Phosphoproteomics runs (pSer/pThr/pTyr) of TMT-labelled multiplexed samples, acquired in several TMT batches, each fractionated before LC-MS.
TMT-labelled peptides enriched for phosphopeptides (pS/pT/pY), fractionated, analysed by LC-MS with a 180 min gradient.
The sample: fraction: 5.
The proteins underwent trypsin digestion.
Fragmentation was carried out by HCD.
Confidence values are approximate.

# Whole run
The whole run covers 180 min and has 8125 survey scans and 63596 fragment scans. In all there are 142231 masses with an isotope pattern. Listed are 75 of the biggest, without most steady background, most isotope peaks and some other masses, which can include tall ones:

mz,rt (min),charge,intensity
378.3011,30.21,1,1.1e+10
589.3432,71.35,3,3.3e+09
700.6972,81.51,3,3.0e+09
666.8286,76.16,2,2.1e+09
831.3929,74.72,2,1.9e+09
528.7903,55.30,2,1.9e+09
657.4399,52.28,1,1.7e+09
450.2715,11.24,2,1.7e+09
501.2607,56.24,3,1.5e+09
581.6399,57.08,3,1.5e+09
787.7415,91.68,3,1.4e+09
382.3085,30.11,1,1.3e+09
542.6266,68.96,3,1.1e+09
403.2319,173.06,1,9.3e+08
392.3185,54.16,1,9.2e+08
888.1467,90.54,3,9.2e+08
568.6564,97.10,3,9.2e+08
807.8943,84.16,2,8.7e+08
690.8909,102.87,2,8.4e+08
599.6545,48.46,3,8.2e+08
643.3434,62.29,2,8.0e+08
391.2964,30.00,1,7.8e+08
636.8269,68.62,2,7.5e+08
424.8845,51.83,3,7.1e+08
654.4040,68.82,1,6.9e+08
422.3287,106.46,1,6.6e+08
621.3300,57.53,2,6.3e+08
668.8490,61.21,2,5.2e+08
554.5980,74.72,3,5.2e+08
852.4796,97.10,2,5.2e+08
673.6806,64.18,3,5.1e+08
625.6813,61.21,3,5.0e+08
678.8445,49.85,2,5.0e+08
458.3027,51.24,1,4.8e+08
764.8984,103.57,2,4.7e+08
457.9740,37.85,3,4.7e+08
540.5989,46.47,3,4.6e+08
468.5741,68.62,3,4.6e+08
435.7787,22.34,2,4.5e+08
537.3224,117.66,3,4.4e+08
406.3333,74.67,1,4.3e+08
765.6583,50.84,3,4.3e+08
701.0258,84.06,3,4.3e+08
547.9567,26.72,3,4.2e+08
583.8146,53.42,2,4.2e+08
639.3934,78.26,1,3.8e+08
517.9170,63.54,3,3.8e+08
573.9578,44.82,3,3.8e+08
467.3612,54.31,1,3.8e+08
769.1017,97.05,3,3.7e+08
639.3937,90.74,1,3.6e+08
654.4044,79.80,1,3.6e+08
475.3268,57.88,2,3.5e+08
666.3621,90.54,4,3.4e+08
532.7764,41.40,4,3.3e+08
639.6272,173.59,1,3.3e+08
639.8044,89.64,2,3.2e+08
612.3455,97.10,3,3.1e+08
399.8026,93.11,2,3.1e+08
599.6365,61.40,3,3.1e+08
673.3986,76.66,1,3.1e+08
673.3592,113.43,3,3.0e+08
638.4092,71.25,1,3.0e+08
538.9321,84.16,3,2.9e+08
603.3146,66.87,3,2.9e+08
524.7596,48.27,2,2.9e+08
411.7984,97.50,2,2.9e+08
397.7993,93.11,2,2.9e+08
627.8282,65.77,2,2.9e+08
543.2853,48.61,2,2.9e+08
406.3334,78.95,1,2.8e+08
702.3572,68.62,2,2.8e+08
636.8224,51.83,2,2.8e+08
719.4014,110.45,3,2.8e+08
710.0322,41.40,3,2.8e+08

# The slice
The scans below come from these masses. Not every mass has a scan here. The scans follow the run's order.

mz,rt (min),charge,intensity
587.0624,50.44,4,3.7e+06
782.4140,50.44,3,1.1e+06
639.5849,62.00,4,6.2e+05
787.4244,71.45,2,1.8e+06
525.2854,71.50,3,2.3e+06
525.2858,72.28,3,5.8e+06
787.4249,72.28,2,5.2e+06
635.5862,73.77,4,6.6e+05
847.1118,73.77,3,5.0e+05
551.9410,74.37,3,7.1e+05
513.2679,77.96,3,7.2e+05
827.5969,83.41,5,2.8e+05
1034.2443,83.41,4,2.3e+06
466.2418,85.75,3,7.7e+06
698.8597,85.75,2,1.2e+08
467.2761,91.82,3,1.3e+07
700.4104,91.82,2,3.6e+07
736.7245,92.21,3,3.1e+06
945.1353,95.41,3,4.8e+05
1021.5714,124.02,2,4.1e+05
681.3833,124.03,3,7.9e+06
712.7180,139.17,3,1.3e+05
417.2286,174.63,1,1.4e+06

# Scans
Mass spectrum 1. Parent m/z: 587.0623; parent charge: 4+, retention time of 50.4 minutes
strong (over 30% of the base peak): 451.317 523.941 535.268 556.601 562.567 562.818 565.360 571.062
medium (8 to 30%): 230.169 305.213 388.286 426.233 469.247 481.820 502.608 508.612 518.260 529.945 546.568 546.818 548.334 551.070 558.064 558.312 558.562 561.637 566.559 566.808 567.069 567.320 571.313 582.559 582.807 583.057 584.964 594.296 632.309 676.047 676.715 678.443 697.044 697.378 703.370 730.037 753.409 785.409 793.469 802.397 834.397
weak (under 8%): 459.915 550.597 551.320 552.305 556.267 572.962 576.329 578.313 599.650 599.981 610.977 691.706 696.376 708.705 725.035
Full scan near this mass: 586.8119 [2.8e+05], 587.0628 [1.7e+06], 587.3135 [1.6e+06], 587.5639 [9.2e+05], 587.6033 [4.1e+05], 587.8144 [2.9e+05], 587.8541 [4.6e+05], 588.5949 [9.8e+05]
First choice: [TMTpro]-K[TMTpro]RS[Phospho]SEEM[Oxidation]DLNK[TMTpro] - good, 85%; [TMTpro]-K[TMTpro]RSS[Phospho]EEM[Oxidation]DLNK[TMTpro] - speculative, 10%
Peak assignments, assuming the first:
m/z 565.360: y2+
m/z 556.601: b8+++
m/z 451.317: y1+
m/z 562.567: prec-H3PO4++++
m/z 562.818: prec-H3PO4++++ isotope
m/z 571.062: prec-CH4SO++++
m/z 469.247: b6+++
m/z 678.443: y3+
m/z 571.313: prec-CH4SO++++ isotope
m/z 582.807: prec-NH3++++
m/z 305.213: whole tag
m/z 583.057: prec-NH3++++ isotope
m/z 594.296: b9+++
m/z 582.559: prec-H2O++++
m/z 785.409: b8-H3PO4++
m/z 793.469: y4+
m/z 703.370: b6++
m/z 426.233: b5+++
m/z 632.309: b10+++
m/z 834.397: b8++
m/z 481.820: b3-H3PO4++
m/z 548.334: y2-NH3+
m/z 518.260: b7+++

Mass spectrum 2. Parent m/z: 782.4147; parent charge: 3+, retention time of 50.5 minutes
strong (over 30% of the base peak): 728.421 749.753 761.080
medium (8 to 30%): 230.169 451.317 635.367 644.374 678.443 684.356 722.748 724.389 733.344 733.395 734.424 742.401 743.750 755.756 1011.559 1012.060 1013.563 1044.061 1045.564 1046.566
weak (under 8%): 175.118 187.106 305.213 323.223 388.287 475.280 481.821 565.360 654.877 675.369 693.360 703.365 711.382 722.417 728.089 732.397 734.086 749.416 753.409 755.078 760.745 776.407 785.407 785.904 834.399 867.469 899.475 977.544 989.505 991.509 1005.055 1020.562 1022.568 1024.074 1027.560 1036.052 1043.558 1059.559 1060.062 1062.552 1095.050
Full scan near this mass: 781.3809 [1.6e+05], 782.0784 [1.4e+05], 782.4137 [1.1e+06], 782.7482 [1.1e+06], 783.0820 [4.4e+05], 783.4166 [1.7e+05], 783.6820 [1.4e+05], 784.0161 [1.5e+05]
The same neutral mass as scan 1, at another charge and at about the same time. Recurring here: scan 1's b6++, b8++, y1+, y2+ and y3+.
First choice: [TMTpro]-K[TMTpro]RS[Phospho]SEEM[Oxidation]DLNK[TMTpro] - fair, 65%
Peak assignments:
m/z 749.753: prec-H3PO4+++
m/z 761.080: prec-CH4SO+++
m/z 678.443: y3+
m/z 451.317: y1+
m/z 481.821: b3-H3PO4++
m/z 305.213: whole tag
m/z 565.360: y2+
m/z 703.365: b6++
m/z 785.904: b8-H3PO4++ isotope
m/z 834.399: b8++
m/z 776.407: prec-H2O+++
m/z 785.407: b8-H3PO4++

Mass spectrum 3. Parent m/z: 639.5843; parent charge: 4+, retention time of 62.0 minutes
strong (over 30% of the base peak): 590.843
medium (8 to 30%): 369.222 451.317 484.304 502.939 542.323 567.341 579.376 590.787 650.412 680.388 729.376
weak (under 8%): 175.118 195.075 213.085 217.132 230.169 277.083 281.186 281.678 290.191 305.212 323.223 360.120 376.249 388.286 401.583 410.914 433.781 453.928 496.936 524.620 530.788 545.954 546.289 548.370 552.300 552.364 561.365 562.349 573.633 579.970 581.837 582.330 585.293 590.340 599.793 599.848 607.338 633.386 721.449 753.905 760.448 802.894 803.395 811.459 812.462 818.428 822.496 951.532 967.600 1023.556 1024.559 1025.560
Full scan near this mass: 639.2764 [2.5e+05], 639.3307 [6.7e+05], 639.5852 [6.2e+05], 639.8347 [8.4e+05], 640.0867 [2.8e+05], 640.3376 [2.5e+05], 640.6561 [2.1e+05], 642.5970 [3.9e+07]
First choice: [TMTpro]-K[TMTpro]ETPS[Phospho]PEM[Oxidation]ETAAQK[TMTpro] - firm, 98%
Peak assignments:
m/z 451.317: y1+
m/z 484.304: b3++
m/z 650.412: y3+
m/z 579.376: y2+
m/z 680.388: b7-H3PO4++
m/z 567.341: b5-H3PO4++
m/z 729.376: b7++
m/z 721.449: y4+
m/z 562.349: y2-NH3+
m/z 305.212: whole tag
m/z 433.781: b2++
m/z 753.905: b8-H3PO4++
m/z 281.678: y2-NH3++
m/z 822.496: y5+
m/z 803.395: b8++ isotope
m/z 290.191: y2++
m/z 967.600: b3+
m/z 561.365: y2-H2O+
m/z 633.386: y3-NH3+
m/z 818.428: b9-H3PO4++
m/z 802.894: b8++
m/z 951.532: y6+

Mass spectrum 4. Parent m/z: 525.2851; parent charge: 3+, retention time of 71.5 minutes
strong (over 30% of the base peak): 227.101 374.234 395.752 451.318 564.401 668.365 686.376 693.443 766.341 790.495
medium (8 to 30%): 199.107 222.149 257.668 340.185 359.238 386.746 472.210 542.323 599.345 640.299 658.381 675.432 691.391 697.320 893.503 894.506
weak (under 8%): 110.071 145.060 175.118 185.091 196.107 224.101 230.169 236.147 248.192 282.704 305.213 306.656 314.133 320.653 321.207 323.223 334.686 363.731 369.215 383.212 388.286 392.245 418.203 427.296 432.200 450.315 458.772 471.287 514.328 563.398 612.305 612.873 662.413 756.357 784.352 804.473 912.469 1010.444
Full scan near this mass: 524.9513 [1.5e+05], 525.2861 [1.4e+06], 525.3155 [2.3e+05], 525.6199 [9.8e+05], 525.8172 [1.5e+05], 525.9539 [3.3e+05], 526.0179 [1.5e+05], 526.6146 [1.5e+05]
First choice: [TMTpro]-S[Phospho]PAGSPELK[TMTpro] - firm, 99%
Peak assignments:
m/z 451.318: y1+
m/z 564.401: y2+
m/z 395.752: y4++
m/z 227.101: internal-PE
m/z 766.341: b5-H2O+
m/z 693.443: y3+
m/z 790.495: y4+
m/z 686.376: b5-H3PO4+
m/z 199.107: internal-PE-CO
m/z 640.299: b3+
m/z 542.323: b3-H3PO4+
m/z 599.345: b4-H3PO4+
m/z 675.432: y3-H2O+
m/z 697.320: b4+
m/z 472.210: b1+
m/z 340.185: internal-PEL
m/z 386.746: y4-H2O++
m/z 305.213: whole tag
m/z 471.287: b2-H3PO4+
m/z 784.352: b5+
m/z 912.469: b7-H3PO4+
m/z 612.305: a3+
m/z 1010.444: b7+
m/z 458.772: y6-H2O++
m/z 185.091: internal-SP
m/z 314.133: internal-SPE
m/z 756.357: a5+
m/z 145.060: internal-GS
m/z 282.704: y2++

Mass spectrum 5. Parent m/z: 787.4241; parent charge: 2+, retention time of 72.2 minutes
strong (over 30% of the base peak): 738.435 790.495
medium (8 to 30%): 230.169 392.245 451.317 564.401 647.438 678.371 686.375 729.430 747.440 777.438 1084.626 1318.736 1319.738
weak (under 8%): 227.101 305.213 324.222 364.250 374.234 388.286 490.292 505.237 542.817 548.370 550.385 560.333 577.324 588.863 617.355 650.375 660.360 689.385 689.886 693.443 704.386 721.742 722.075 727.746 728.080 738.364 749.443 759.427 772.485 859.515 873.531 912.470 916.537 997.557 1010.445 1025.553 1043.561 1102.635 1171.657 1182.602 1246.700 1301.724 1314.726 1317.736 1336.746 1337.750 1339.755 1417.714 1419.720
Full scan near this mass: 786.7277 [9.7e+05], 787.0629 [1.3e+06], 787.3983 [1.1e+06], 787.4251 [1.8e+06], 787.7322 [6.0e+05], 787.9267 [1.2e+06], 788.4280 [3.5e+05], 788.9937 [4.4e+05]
The same neutral mass as scan 4, at another charge. A modification may sit on another residue here, which would move the fragments between the two sites. The peaks in common include that scan's b7+, y1+, y2+, y3+ and y4+.
First choice: [TMTpro]-SPAGS[Phospho]PELK[TMTpro] - firm, 99%
Peak assignments:
m/z 738.435: prec-H3PO4++
m/z 790.495: y4+
m/z 686.375: b5-H3PO4+
m/z 392.245: b1+
m/z 451.317: y1+
m/z 1084.626: y8-H3PO4+
m/z 564.401: y2+
m/z 305.213: whole tag
m/z 916.537: y6-H3PO4+
m/z 560.333: b3+
m/z 1182.602: y8+
m/z 912.470: b7-H3PO4+
m/z 1025.553: b8-H3PO4+
m/z 364.250: a1+
m/z 617.355: b4+
m/z 542.817: y8-H3PO4++
m/z 859.515: y5-H3PO4+
m/z 693.443: y3+
m/z 772.485: y4-H2O+
m/z 1010.445: b7+
m/z 227.101: internal-PE

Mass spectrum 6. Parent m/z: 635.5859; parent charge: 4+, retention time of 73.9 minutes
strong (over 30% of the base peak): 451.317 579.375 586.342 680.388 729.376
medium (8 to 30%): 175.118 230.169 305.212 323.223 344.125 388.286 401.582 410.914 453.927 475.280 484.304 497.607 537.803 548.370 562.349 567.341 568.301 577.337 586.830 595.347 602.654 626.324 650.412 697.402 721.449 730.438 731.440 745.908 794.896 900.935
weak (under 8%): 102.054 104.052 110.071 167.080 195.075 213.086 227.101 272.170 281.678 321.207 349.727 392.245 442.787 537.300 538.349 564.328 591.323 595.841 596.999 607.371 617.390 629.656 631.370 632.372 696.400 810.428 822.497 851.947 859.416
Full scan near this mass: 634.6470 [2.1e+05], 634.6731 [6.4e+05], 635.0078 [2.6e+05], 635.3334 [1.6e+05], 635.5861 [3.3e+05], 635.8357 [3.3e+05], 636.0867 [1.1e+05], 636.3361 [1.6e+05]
Compared with scan 3, this peptide measures about 15.99 Da lighter. Recurring here: that scan's b3++, b7++, y1+, y2+, y3+, y4+ and y5+. Shifted by that mass, divided by the ion's charge: that scan's b8++ to 794.896.
First choice: [TMTpro]-K[TMTpro]ETPS[Phospho]PEMETAAQK[TMTpro] - good, 95%
Peak assignments:
m/z 451.317: y1+
m/z 680.388: b7-H3PO4++
m/z 729.376: b7++
m/z 579.375: y2+
m/z 650.412: y3+
m/z 567.341: b5-H3PO4++
m/z 484.304: b3++
m/z 305.212: whole tag
m/z 562.349: y2-NH3+
m/z 745.908: b8-H3PO4++
m/z 794.896: b8++
m/z 900.935: b10-H2O++
m/z 721.449: y4+
m/z 227.101: internal-PE
m/z 281.678: y2-NH3++
m/z 859.416: b9++
m/z 810.428: b9-H3PO4++
m/z 102.054: immonium E
m/z 104.052: immonium M
m/z 822.497: y5+

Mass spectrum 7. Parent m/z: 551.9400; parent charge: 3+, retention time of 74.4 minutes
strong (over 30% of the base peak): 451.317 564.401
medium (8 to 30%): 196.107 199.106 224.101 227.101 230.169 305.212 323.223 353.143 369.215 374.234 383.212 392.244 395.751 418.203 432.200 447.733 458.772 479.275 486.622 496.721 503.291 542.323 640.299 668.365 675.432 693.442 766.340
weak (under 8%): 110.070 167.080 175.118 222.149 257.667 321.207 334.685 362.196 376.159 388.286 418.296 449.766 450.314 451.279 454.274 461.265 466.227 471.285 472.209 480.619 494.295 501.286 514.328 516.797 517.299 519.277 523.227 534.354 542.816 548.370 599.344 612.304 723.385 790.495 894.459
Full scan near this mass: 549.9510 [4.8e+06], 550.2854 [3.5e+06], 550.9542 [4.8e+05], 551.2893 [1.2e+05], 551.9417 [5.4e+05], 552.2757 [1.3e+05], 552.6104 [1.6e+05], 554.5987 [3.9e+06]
Compared with scan 5, the neutral mass is about 79.96 Da heavier. Recurring here: that scan's y1+, y2+, y3+ and y4+. Shifted by that mass: that scan's b1+ to 472.209, b3+ to 640.299.
First choice: [TMTpro]-S[Phospho]PAGS[Phospho]PELK[TMTpro] - firm, 99%
Peak assignments:
m/z 451.317: y1+
m/z 564.401: y2+
m/z 640.299: b3+
m/z 693.442: y3+
m/z 542.323: b3-H3PO4+
m/z 766.340: b5-H3PO4+
m/z 458.772: y6-H3PO4++
m/z 305.212: whole tag
m/z 395.751: y4++
m/z 227.101: internal-PE
m/z 675.432: y3-H2O+
m/z 199.106: internal-PE-CO
m/z 519.277: prec-H3PO4+++
m/z 472.209: b1+
m/z 612.304: a3+
m/z 471.285: b2-H3PO4+
m/z 542.816: y8-H3PO4++
m/z 599.344: b4-H3PO4+
m/z 790.495: y4+
m/z 494.295: y7-H3PO4++

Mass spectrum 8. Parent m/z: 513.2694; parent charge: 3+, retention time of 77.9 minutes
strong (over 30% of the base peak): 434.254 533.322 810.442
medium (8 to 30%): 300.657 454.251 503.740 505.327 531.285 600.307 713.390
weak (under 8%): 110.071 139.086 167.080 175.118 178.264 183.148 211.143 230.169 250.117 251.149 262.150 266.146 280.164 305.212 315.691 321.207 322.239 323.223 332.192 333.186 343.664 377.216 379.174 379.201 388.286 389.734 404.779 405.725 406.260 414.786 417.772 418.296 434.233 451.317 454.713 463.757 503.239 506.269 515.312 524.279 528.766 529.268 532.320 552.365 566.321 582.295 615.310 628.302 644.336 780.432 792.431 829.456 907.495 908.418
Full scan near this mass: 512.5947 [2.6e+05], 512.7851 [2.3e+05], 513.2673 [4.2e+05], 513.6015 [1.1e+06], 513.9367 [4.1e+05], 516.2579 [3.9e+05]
First choice: [TMTpro]-EVPPLS[Phospho]PTASR - firm, 99%
Peak assignments:
m/z 533.322: b2+
m/z 434.254: b1+
m/z 810.442: y8-H3PO4+
m/z 531.285: y5+
m/z 713.390: y7-H3PO4+
m/z 454.251: y9-H3PO4++
m/z 600.307: y6-H3PO4+
m/z 505.327: a2+
m/z 300.657: y6-H3PO4++
m/z 503.239: y9++
m/z 434.233: y4+
m/z 305.212: whole tag
m/z 406.260: a1+
m/z 266.146: y5++
m/z 405.725: y8-H3PO4++
m/z 175.118: y1+
m/z 333.186: y3+
m/z 908.418: y8+
m/z 907.495: y9-H3PO4+
m/z 515.312: b2-H2O+
m/z 183.148: internal-PL-CO
m/z 454.713: y8++
m/z 211.143: internal-PL
m/z 262.150: y2+

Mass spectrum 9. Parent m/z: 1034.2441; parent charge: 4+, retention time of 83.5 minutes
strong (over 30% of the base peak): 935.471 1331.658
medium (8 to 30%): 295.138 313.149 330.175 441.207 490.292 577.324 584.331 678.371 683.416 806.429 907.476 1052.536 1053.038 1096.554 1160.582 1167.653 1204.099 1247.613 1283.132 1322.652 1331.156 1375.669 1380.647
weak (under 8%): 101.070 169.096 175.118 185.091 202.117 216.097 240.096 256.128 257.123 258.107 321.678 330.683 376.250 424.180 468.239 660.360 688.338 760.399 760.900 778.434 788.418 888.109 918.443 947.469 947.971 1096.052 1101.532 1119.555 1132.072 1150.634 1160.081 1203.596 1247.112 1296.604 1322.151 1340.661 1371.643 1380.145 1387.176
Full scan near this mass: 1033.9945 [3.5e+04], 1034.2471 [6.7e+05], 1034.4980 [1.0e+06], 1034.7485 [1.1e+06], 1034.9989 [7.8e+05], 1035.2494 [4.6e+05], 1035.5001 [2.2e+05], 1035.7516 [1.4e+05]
First choice: [TMTpro]-ANSTQEPSQQPASSGASPLSASEGPES[Phospho]PGSSRPAVAGLR - good, 90%
Peak assignments:
m/z 935.471: b6+
m/z 806.429: b5+
m/z 1331.156: y29-H3PO4++
m/z 441.207: internal-PSQQ
m/z 1053.038: y22-H3PO4++ isotope
m/z 1247.613: b9+
m/z 678.371: b4+
m/z 1167.653: y12+
m/z 1380.647: y29++ isotope
m/z 313.149: internal-PSQ
m/z 1160.582: y25-H3PO4++ isotope
m/z 1052.536: y22-H3PO4++
m/z 584.331: y12++
m/z 1096.554: y23-H3PO4++ isotope
m/z 295.138: internal-PSQ-H2O
m/z 1204.099: y26-H3PO4++ isotope
m/z 907.476: a6+
m/z 1375.669: b10+
m/z 490.292: b2+
m/z 577.324: b3+
m/z 683.416: y7+
m/z 376.250: b1+
m/z 760.900: y16-H3PO4++ isotope
m/z 257.123: internal-QQ
m/z 660.360: b4-H2O+
m/z 760.399: y16-H3PO4++
m/z 216.097: internal-SQ
m/z 1160.081: y25-H3PO4++
m/z 1247.112: y27-H3PO4++
m/z 1096.052: y23-H3PO4++
m/z 101.070: immonium Q
m/z 947.971: y20-H3PO4++ isotope
m/z 1203.596: y26-H3PO4++
m/z 1119.555: b8+
m/z 175.118: y1+
m/z 788.418: b5-H2O+
m/z 185.091: internal-PS
m/z 1101.532: y22++
m/z 1380.145: y29++
m/z 1371.643: y29-NH3++
m/z 918.443: b6-NH3+
m/z 240.096: internal-QE-H2O
m/z 256.128: internal-PAS
m/z 258.107: internal-QE
m/z 1150.634: y12-NH3+
m/z 778.434: a5+
m/z 947.469: y20-H3PO4++
m/z 169.096: internal-PA

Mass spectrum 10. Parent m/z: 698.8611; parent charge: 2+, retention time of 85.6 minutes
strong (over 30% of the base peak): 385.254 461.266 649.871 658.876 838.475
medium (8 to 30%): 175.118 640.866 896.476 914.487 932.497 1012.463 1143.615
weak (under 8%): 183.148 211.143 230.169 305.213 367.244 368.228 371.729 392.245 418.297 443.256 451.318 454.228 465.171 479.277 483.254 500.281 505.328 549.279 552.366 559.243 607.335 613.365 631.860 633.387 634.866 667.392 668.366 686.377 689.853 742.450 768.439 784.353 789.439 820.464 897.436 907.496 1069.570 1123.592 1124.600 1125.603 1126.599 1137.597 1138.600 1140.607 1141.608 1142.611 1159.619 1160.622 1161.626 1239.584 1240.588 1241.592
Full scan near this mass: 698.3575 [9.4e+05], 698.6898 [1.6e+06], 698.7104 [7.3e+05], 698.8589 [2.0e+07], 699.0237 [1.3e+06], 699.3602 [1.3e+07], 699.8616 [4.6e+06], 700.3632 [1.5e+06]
First choice: [TMTpro]-SS[Phospho]PQLDPLR - firm, 99%
Peak assignments:
m/z 385.254: y3+
m/z 649.871: prec-H3PO4++
m/z 838.475: y7+
m/z 461.266: b2-H3PO4+
m/z 175.118: y1+
m/z 1012.463: b6+
m/z 914.487: b6-H3PO4+
m/z 368.228: y3-NH3+
m/z 689.853: prec-H2O++
m/z 500.281: y4+
m/z 392.245: b1+
m/z 367.244: y3-H2O+
m/z 305.213: whole tag
m/z 559.243: b2+
m/z 784.353: b4+
m/z 613.365: y5+
m/z 183.148: internal-PL-CO
m/z 211.143: internal-PL
m/z 483.254: y4-NH3+
m/z 907.496: y8-H3PO4+
m/z 897.436: b5+
m/z 820.464: y7-H2O+
m/z 454.228: internal-PQLD
m/z 686.377: b4-H3PO4+

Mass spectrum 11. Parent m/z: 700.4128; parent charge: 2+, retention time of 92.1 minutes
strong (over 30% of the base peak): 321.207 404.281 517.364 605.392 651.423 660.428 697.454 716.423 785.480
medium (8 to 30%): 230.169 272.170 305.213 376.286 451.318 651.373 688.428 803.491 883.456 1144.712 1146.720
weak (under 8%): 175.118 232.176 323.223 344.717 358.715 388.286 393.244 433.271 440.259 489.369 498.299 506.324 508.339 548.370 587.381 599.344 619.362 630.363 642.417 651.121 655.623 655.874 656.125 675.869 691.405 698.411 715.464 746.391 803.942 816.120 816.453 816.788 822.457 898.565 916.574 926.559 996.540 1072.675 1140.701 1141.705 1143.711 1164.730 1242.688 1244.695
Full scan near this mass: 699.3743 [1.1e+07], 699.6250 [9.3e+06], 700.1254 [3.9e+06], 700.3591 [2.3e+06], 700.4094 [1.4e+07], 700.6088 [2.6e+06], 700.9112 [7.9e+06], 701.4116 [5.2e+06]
First choice: [TMTpro]-VIPT[Phospho]PGK[TMTpro] - good, 95%
Peak assignments:
m/z 651.423: prec-H3PO4++
m/z 517.364: b2+
m/z 605.392: y3+
m/z 404.281: b1+
m/z 785.480: y5-H3PO4+
m/z 697.454: b4-H3PO4+
m/z 376.286: a1+
m/z 688.428: y4-H3PO4+
m/z 451.318: y1+
m/z 305.213: whole tag
m/z 883.456: y5+
m/z 489.369: a2+
m/z 508.339: y2+
m/z 898.565: y6-H3PO4+
m/z 691.405: prec-H2O++
m/z 344.717: y4-H3PO4++
m/z 393.244: y5-H3PO4++
m/z 996.540: y6+
m/z 587.381: y3-H2O+

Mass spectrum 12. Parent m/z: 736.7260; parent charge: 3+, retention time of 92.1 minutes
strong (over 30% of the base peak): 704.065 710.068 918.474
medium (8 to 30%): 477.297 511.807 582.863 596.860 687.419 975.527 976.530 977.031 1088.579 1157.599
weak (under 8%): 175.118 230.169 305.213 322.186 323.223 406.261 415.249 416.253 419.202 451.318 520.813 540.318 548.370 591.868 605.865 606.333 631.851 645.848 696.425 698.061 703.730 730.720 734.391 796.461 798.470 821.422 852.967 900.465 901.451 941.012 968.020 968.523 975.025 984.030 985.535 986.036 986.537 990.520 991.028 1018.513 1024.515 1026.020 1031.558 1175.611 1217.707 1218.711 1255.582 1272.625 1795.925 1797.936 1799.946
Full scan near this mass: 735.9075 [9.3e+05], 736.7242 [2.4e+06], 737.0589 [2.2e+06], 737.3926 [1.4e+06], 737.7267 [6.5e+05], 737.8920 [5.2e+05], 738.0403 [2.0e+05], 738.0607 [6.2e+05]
First choice: [TMTpro]-TK[TMTpro]DS[Phospho]GLPSQGLNFR - firm, 99%
Peak assignments:
m/z 704.065: prec-H3PO4+++
m/z 918.474: y8+
m/z 477.297: b3++
m/z 1088.579: y10+
m/z 596.860: b6-H3PO4++
m/z 511.807: b4-H3PO4++
m/z 1157.599: y11-H3PO4+
m/z 645.848: b6++
m/z 730.720: prec-H2O+++
m/z 175.118: y1+
m/z 305.213: whole tag
m/z 606.333: y5+
m/z 540.318: b5-H3PO4++
m/z 821.422: y7+
m/z 1255.582: y11+
m/z 406.261: b1+
m/z 1272.625: y12-H3PO4+
m/z 901.451: y8-NH3+
m/z 734.391: y6+
m/z 900.465: y8-H2O+
m/z 419.202: y3-NH3+
m/z 1031.558: y9+
m/z 852.967: y13-H3PO4++
m/z 322.186: y2+

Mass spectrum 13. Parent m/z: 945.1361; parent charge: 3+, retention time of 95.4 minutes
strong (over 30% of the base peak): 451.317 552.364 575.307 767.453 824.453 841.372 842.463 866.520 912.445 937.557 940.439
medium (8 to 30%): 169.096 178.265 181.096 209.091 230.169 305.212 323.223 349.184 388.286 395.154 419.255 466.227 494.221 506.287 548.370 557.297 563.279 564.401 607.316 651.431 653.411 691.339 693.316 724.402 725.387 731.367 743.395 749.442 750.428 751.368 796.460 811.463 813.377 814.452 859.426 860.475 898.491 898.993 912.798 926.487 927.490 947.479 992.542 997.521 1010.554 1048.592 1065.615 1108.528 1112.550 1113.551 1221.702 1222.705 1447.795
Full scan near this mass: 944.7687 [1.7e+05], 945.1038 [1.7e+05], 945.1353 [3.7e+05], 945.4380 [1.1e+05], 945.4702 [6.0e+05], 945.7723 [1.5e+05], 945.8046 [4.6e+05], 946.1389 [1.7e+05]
First choice: [TMTpro]-NSS[Phospho]PAVPAPT[Phospho]PEGVQAVNTTK[TMTpro] - firm, 98%
Peak assignments:
m/z 940.439: b6+
m/z 451.317: y1+
m/z 767.453: y4+
m/z 575.307: b3-H3PO4+
m/z 842.463: b6-H3PO4+
m/z 552.364: y2+
m/z 866.520: y5+
m/z 841.372: b5+
m/z 912.445: a6+
m/z 937.557: y6+
m/z 653.411: y3+
m/z 1065.615: y7+
m/z 898.993: y15-H3PO4++ isotope
m/z 1108.528: b8+
m/z 419.255: b1+
m/z 743.395: b5-H3PO4+
m/z 814.452: y13-H3PO4++
m/z 898.491: y15-H3PO4++
m/z 305.212: whole tag
m/z 750.428: y4-NH3+
m/z 724.402: y11++
m/z 947.479: y15++
m/z 169.096: internal-PA
m/z 1222.705: y9+ isotope
m/z 1048.592: y7-NH3+
m/z 1010.554: b8-H3PO4+
m/z 1221.702: y9+
m/z 1447.795: y11+
m/z 749.442: y4-H2O+
m/z 506.287: b2+
m/z 813.377: a5+

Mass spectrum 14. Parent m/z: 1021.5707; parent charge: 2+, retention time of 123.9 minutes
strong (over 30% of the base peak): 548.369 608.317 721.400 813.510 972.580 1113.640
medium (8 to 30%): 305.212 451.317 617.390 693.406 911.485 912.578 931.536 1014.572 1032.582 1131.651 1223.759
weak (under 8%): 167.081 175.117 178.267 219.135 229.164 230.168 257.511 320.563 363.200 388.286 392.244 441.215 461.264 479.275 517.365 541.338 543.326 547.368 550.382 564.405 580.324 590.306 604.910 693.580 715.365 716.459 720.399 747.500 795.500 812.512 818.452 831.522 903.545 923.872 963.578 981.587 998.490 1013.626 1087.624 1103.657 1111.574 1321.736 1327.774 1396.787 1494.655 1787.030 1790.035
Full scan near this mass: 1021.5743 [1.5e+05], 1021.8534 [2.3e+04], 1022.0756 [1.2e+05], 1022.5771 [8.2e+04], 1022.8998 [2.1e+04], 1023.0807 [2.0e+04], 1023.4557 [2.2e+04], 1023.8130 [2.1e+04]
First choice: [TMTpro]-SSELPLTVPVS[Phospho]PK[TMTpro] - firm, 99%
Peak assignments:
m/z 813.510: y5-H3PO4+
m/z 721.400: b4+
m/z 548.369: y2+
m/z 972.580: prec-H3PO4++
m/z 608.317: b3+
m/z 1113.640: b8-H2O+
m/z 1131.651: b8+
m/z 617.390: y3-H3PO4+
m/z 451.317: y1+
m/z 1032.582: b7+
m/z 1223.759: y9-H3PO4+
m/z 1014.572: b7-H2O+
m/z 931.536: b6+
m/z 911.485: y5+
m/z 305.212: whole tag
m/z 912.578: y6-H3PO4+
m/z 693.406: a4+
m/z 479.275: b2+
m/z 1013.626: y7-H3PO4+
m/z 716.459: y4-H3PO4+
m/z 580.324: a3+
m/z 1396.787: b11-H3PO4+
m/z 715.365: y3+
m/z 1327.774: b10+
m/z 392.244: b1+
m/z 818.452: b5+
m/z 1103.657: a8+
m/z 1321.736: y9+
m/z 590.306: b3-H2O+
m/z 903.545: a6+
m/z 461.264: b2-H2O+

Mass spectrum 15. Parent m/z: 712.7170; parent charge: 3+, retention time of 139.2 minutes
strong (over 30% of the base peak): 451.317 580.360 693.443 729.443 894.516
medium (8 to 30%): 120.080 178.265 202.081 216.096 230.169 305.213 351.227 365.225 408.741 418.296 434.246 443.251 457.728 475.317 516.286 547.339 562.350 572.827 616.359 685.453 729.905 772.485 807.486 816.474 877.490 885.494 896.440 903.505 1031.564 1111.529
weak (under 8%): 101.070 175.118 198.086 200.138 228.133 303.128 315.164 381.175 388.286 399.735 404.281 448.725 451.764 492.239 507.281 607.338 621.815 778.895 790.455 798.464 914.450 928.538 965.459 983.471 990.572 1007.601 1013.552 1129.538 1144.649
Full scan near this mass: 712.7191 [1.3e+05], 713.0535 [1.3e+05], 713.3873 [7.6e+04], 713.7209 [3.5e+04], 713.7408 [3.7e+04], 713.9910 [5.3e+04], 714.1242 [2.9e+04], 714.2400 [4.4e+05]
First choice: [TMTpro]-IES[Phospho]SIQSLQDLSK[TMTpro] - good, 85%; [TMTpro]-IES[Phospho]ISQSLQDLSK[TMTpro] - speculative, 5%
Peak assignments, assuming the first:
m/z 451.317: y1+
m/z 894.516: y5+
m/z 896.440: b5-H2O+
m/z 616.359: b3-H3PO4+
m/z 418.296: b1+
m/z 816.474: b5-H3PO4+
m/z 1111.529: b7-H2O+
m/z 1031.564: b7-H3PO4+
m/z 877.490: y5-NH3+
m/z 547.339: b2+
m/z 305.213: whole tag
m/z 914.450: b5+
m/z 1007.601: y6+
m/z 1129.538: b7+
m/z 101.070: immonium Q
m/z 990.572: y6-NH3+
m/z 1144.649: b8-H3PO4+

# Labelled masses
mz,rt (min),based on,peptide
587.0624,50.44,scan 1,[TMTpro]-K[TMTpro]RS[Phospho]SEEM[Oxidation]DLNK[TMTpro] (site uncertain)
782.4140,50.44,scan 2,[TMTpro]-K[TMTpro]RS[Phospho]SEEM[Oxidation]DLNK[TMTpro] (uncertain)
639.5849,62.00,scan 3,[TMTpro]-K[TMTpro]ETPS[Phospho]PEM[Oxidation]ETAAQK[TMTpro]
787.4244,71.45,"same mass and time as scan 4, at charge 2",[TMTpro]-S[Phospho]PAGSPELK[TMTpro]
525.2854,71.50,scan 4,[TMTpro]-S[Phospho]PAGSPELK[TMTpro]
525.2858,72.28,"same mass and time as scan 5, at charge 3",[TMTpro]-SPAGS[Phospho]PELK[TMTpro]
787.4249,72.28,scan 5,[TMTpro]-SPAGS[Phospho]PELK[TMTpro]
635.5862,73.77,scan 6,[TMTpro]-K[TMTpro]ETPS[Phospho]PEMETAAQK[TMTpro]
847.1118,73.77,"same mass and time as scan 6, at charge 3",[TMTpro]-K[TMTpro]ETPS[Phospho]PEMETAAQK[TMTpro]
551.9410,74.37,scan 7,[TMTpro]-S[Phospho]PAGS[Phospho]PELK[TMTpro]
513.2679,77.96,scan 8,[TMTpro]-EVPPLS[Phospho]PTASR
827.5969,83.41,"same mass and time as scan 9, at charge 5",[TMTpro]-ANSTQEPSQQPASSGASPLSASEGPES[Phospho]PGSSRPAVAGLR
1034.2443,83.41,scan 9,[TMTpro]-ANSTQEPSQQPASSGASPLSASEGPES[Phospho]PGSSRPAVAGLR
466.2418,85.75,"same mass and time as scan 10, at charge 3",[TMTpro]-SS[Phospho]PQLDPLR
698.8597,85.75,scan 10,[TMTpro]-SS[Phospho]PQLDPLR
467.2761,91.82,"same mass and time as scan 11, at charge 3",[TMTpro]-VIPT[Phospho]PGK[TMTpro]
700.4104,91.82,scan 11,[TMTpro]-VIPT[Phospho]PGK[TMTpro]
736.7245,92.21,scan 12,[TMTpro]-TK[TMTpro]DS[Phospho]GLPSQGLNFR
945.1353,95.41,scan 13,[TMTpro]-NSS[Phospho]PAVPAPT[Phospho]PEGVQAVNTTK[TMTpro]
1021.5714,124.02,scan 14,[TMTpro]-SSELPLTVPVS[Phospho]PK[TMTpro]
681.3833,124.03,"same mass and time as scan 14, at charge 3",[TMTpro]-SSELPLTVPVS[Phospho]PK[TMTpro]
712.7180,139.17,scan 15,[TMTpro]-IES[Phospho]SIQSLQDLSK[TMTpro]
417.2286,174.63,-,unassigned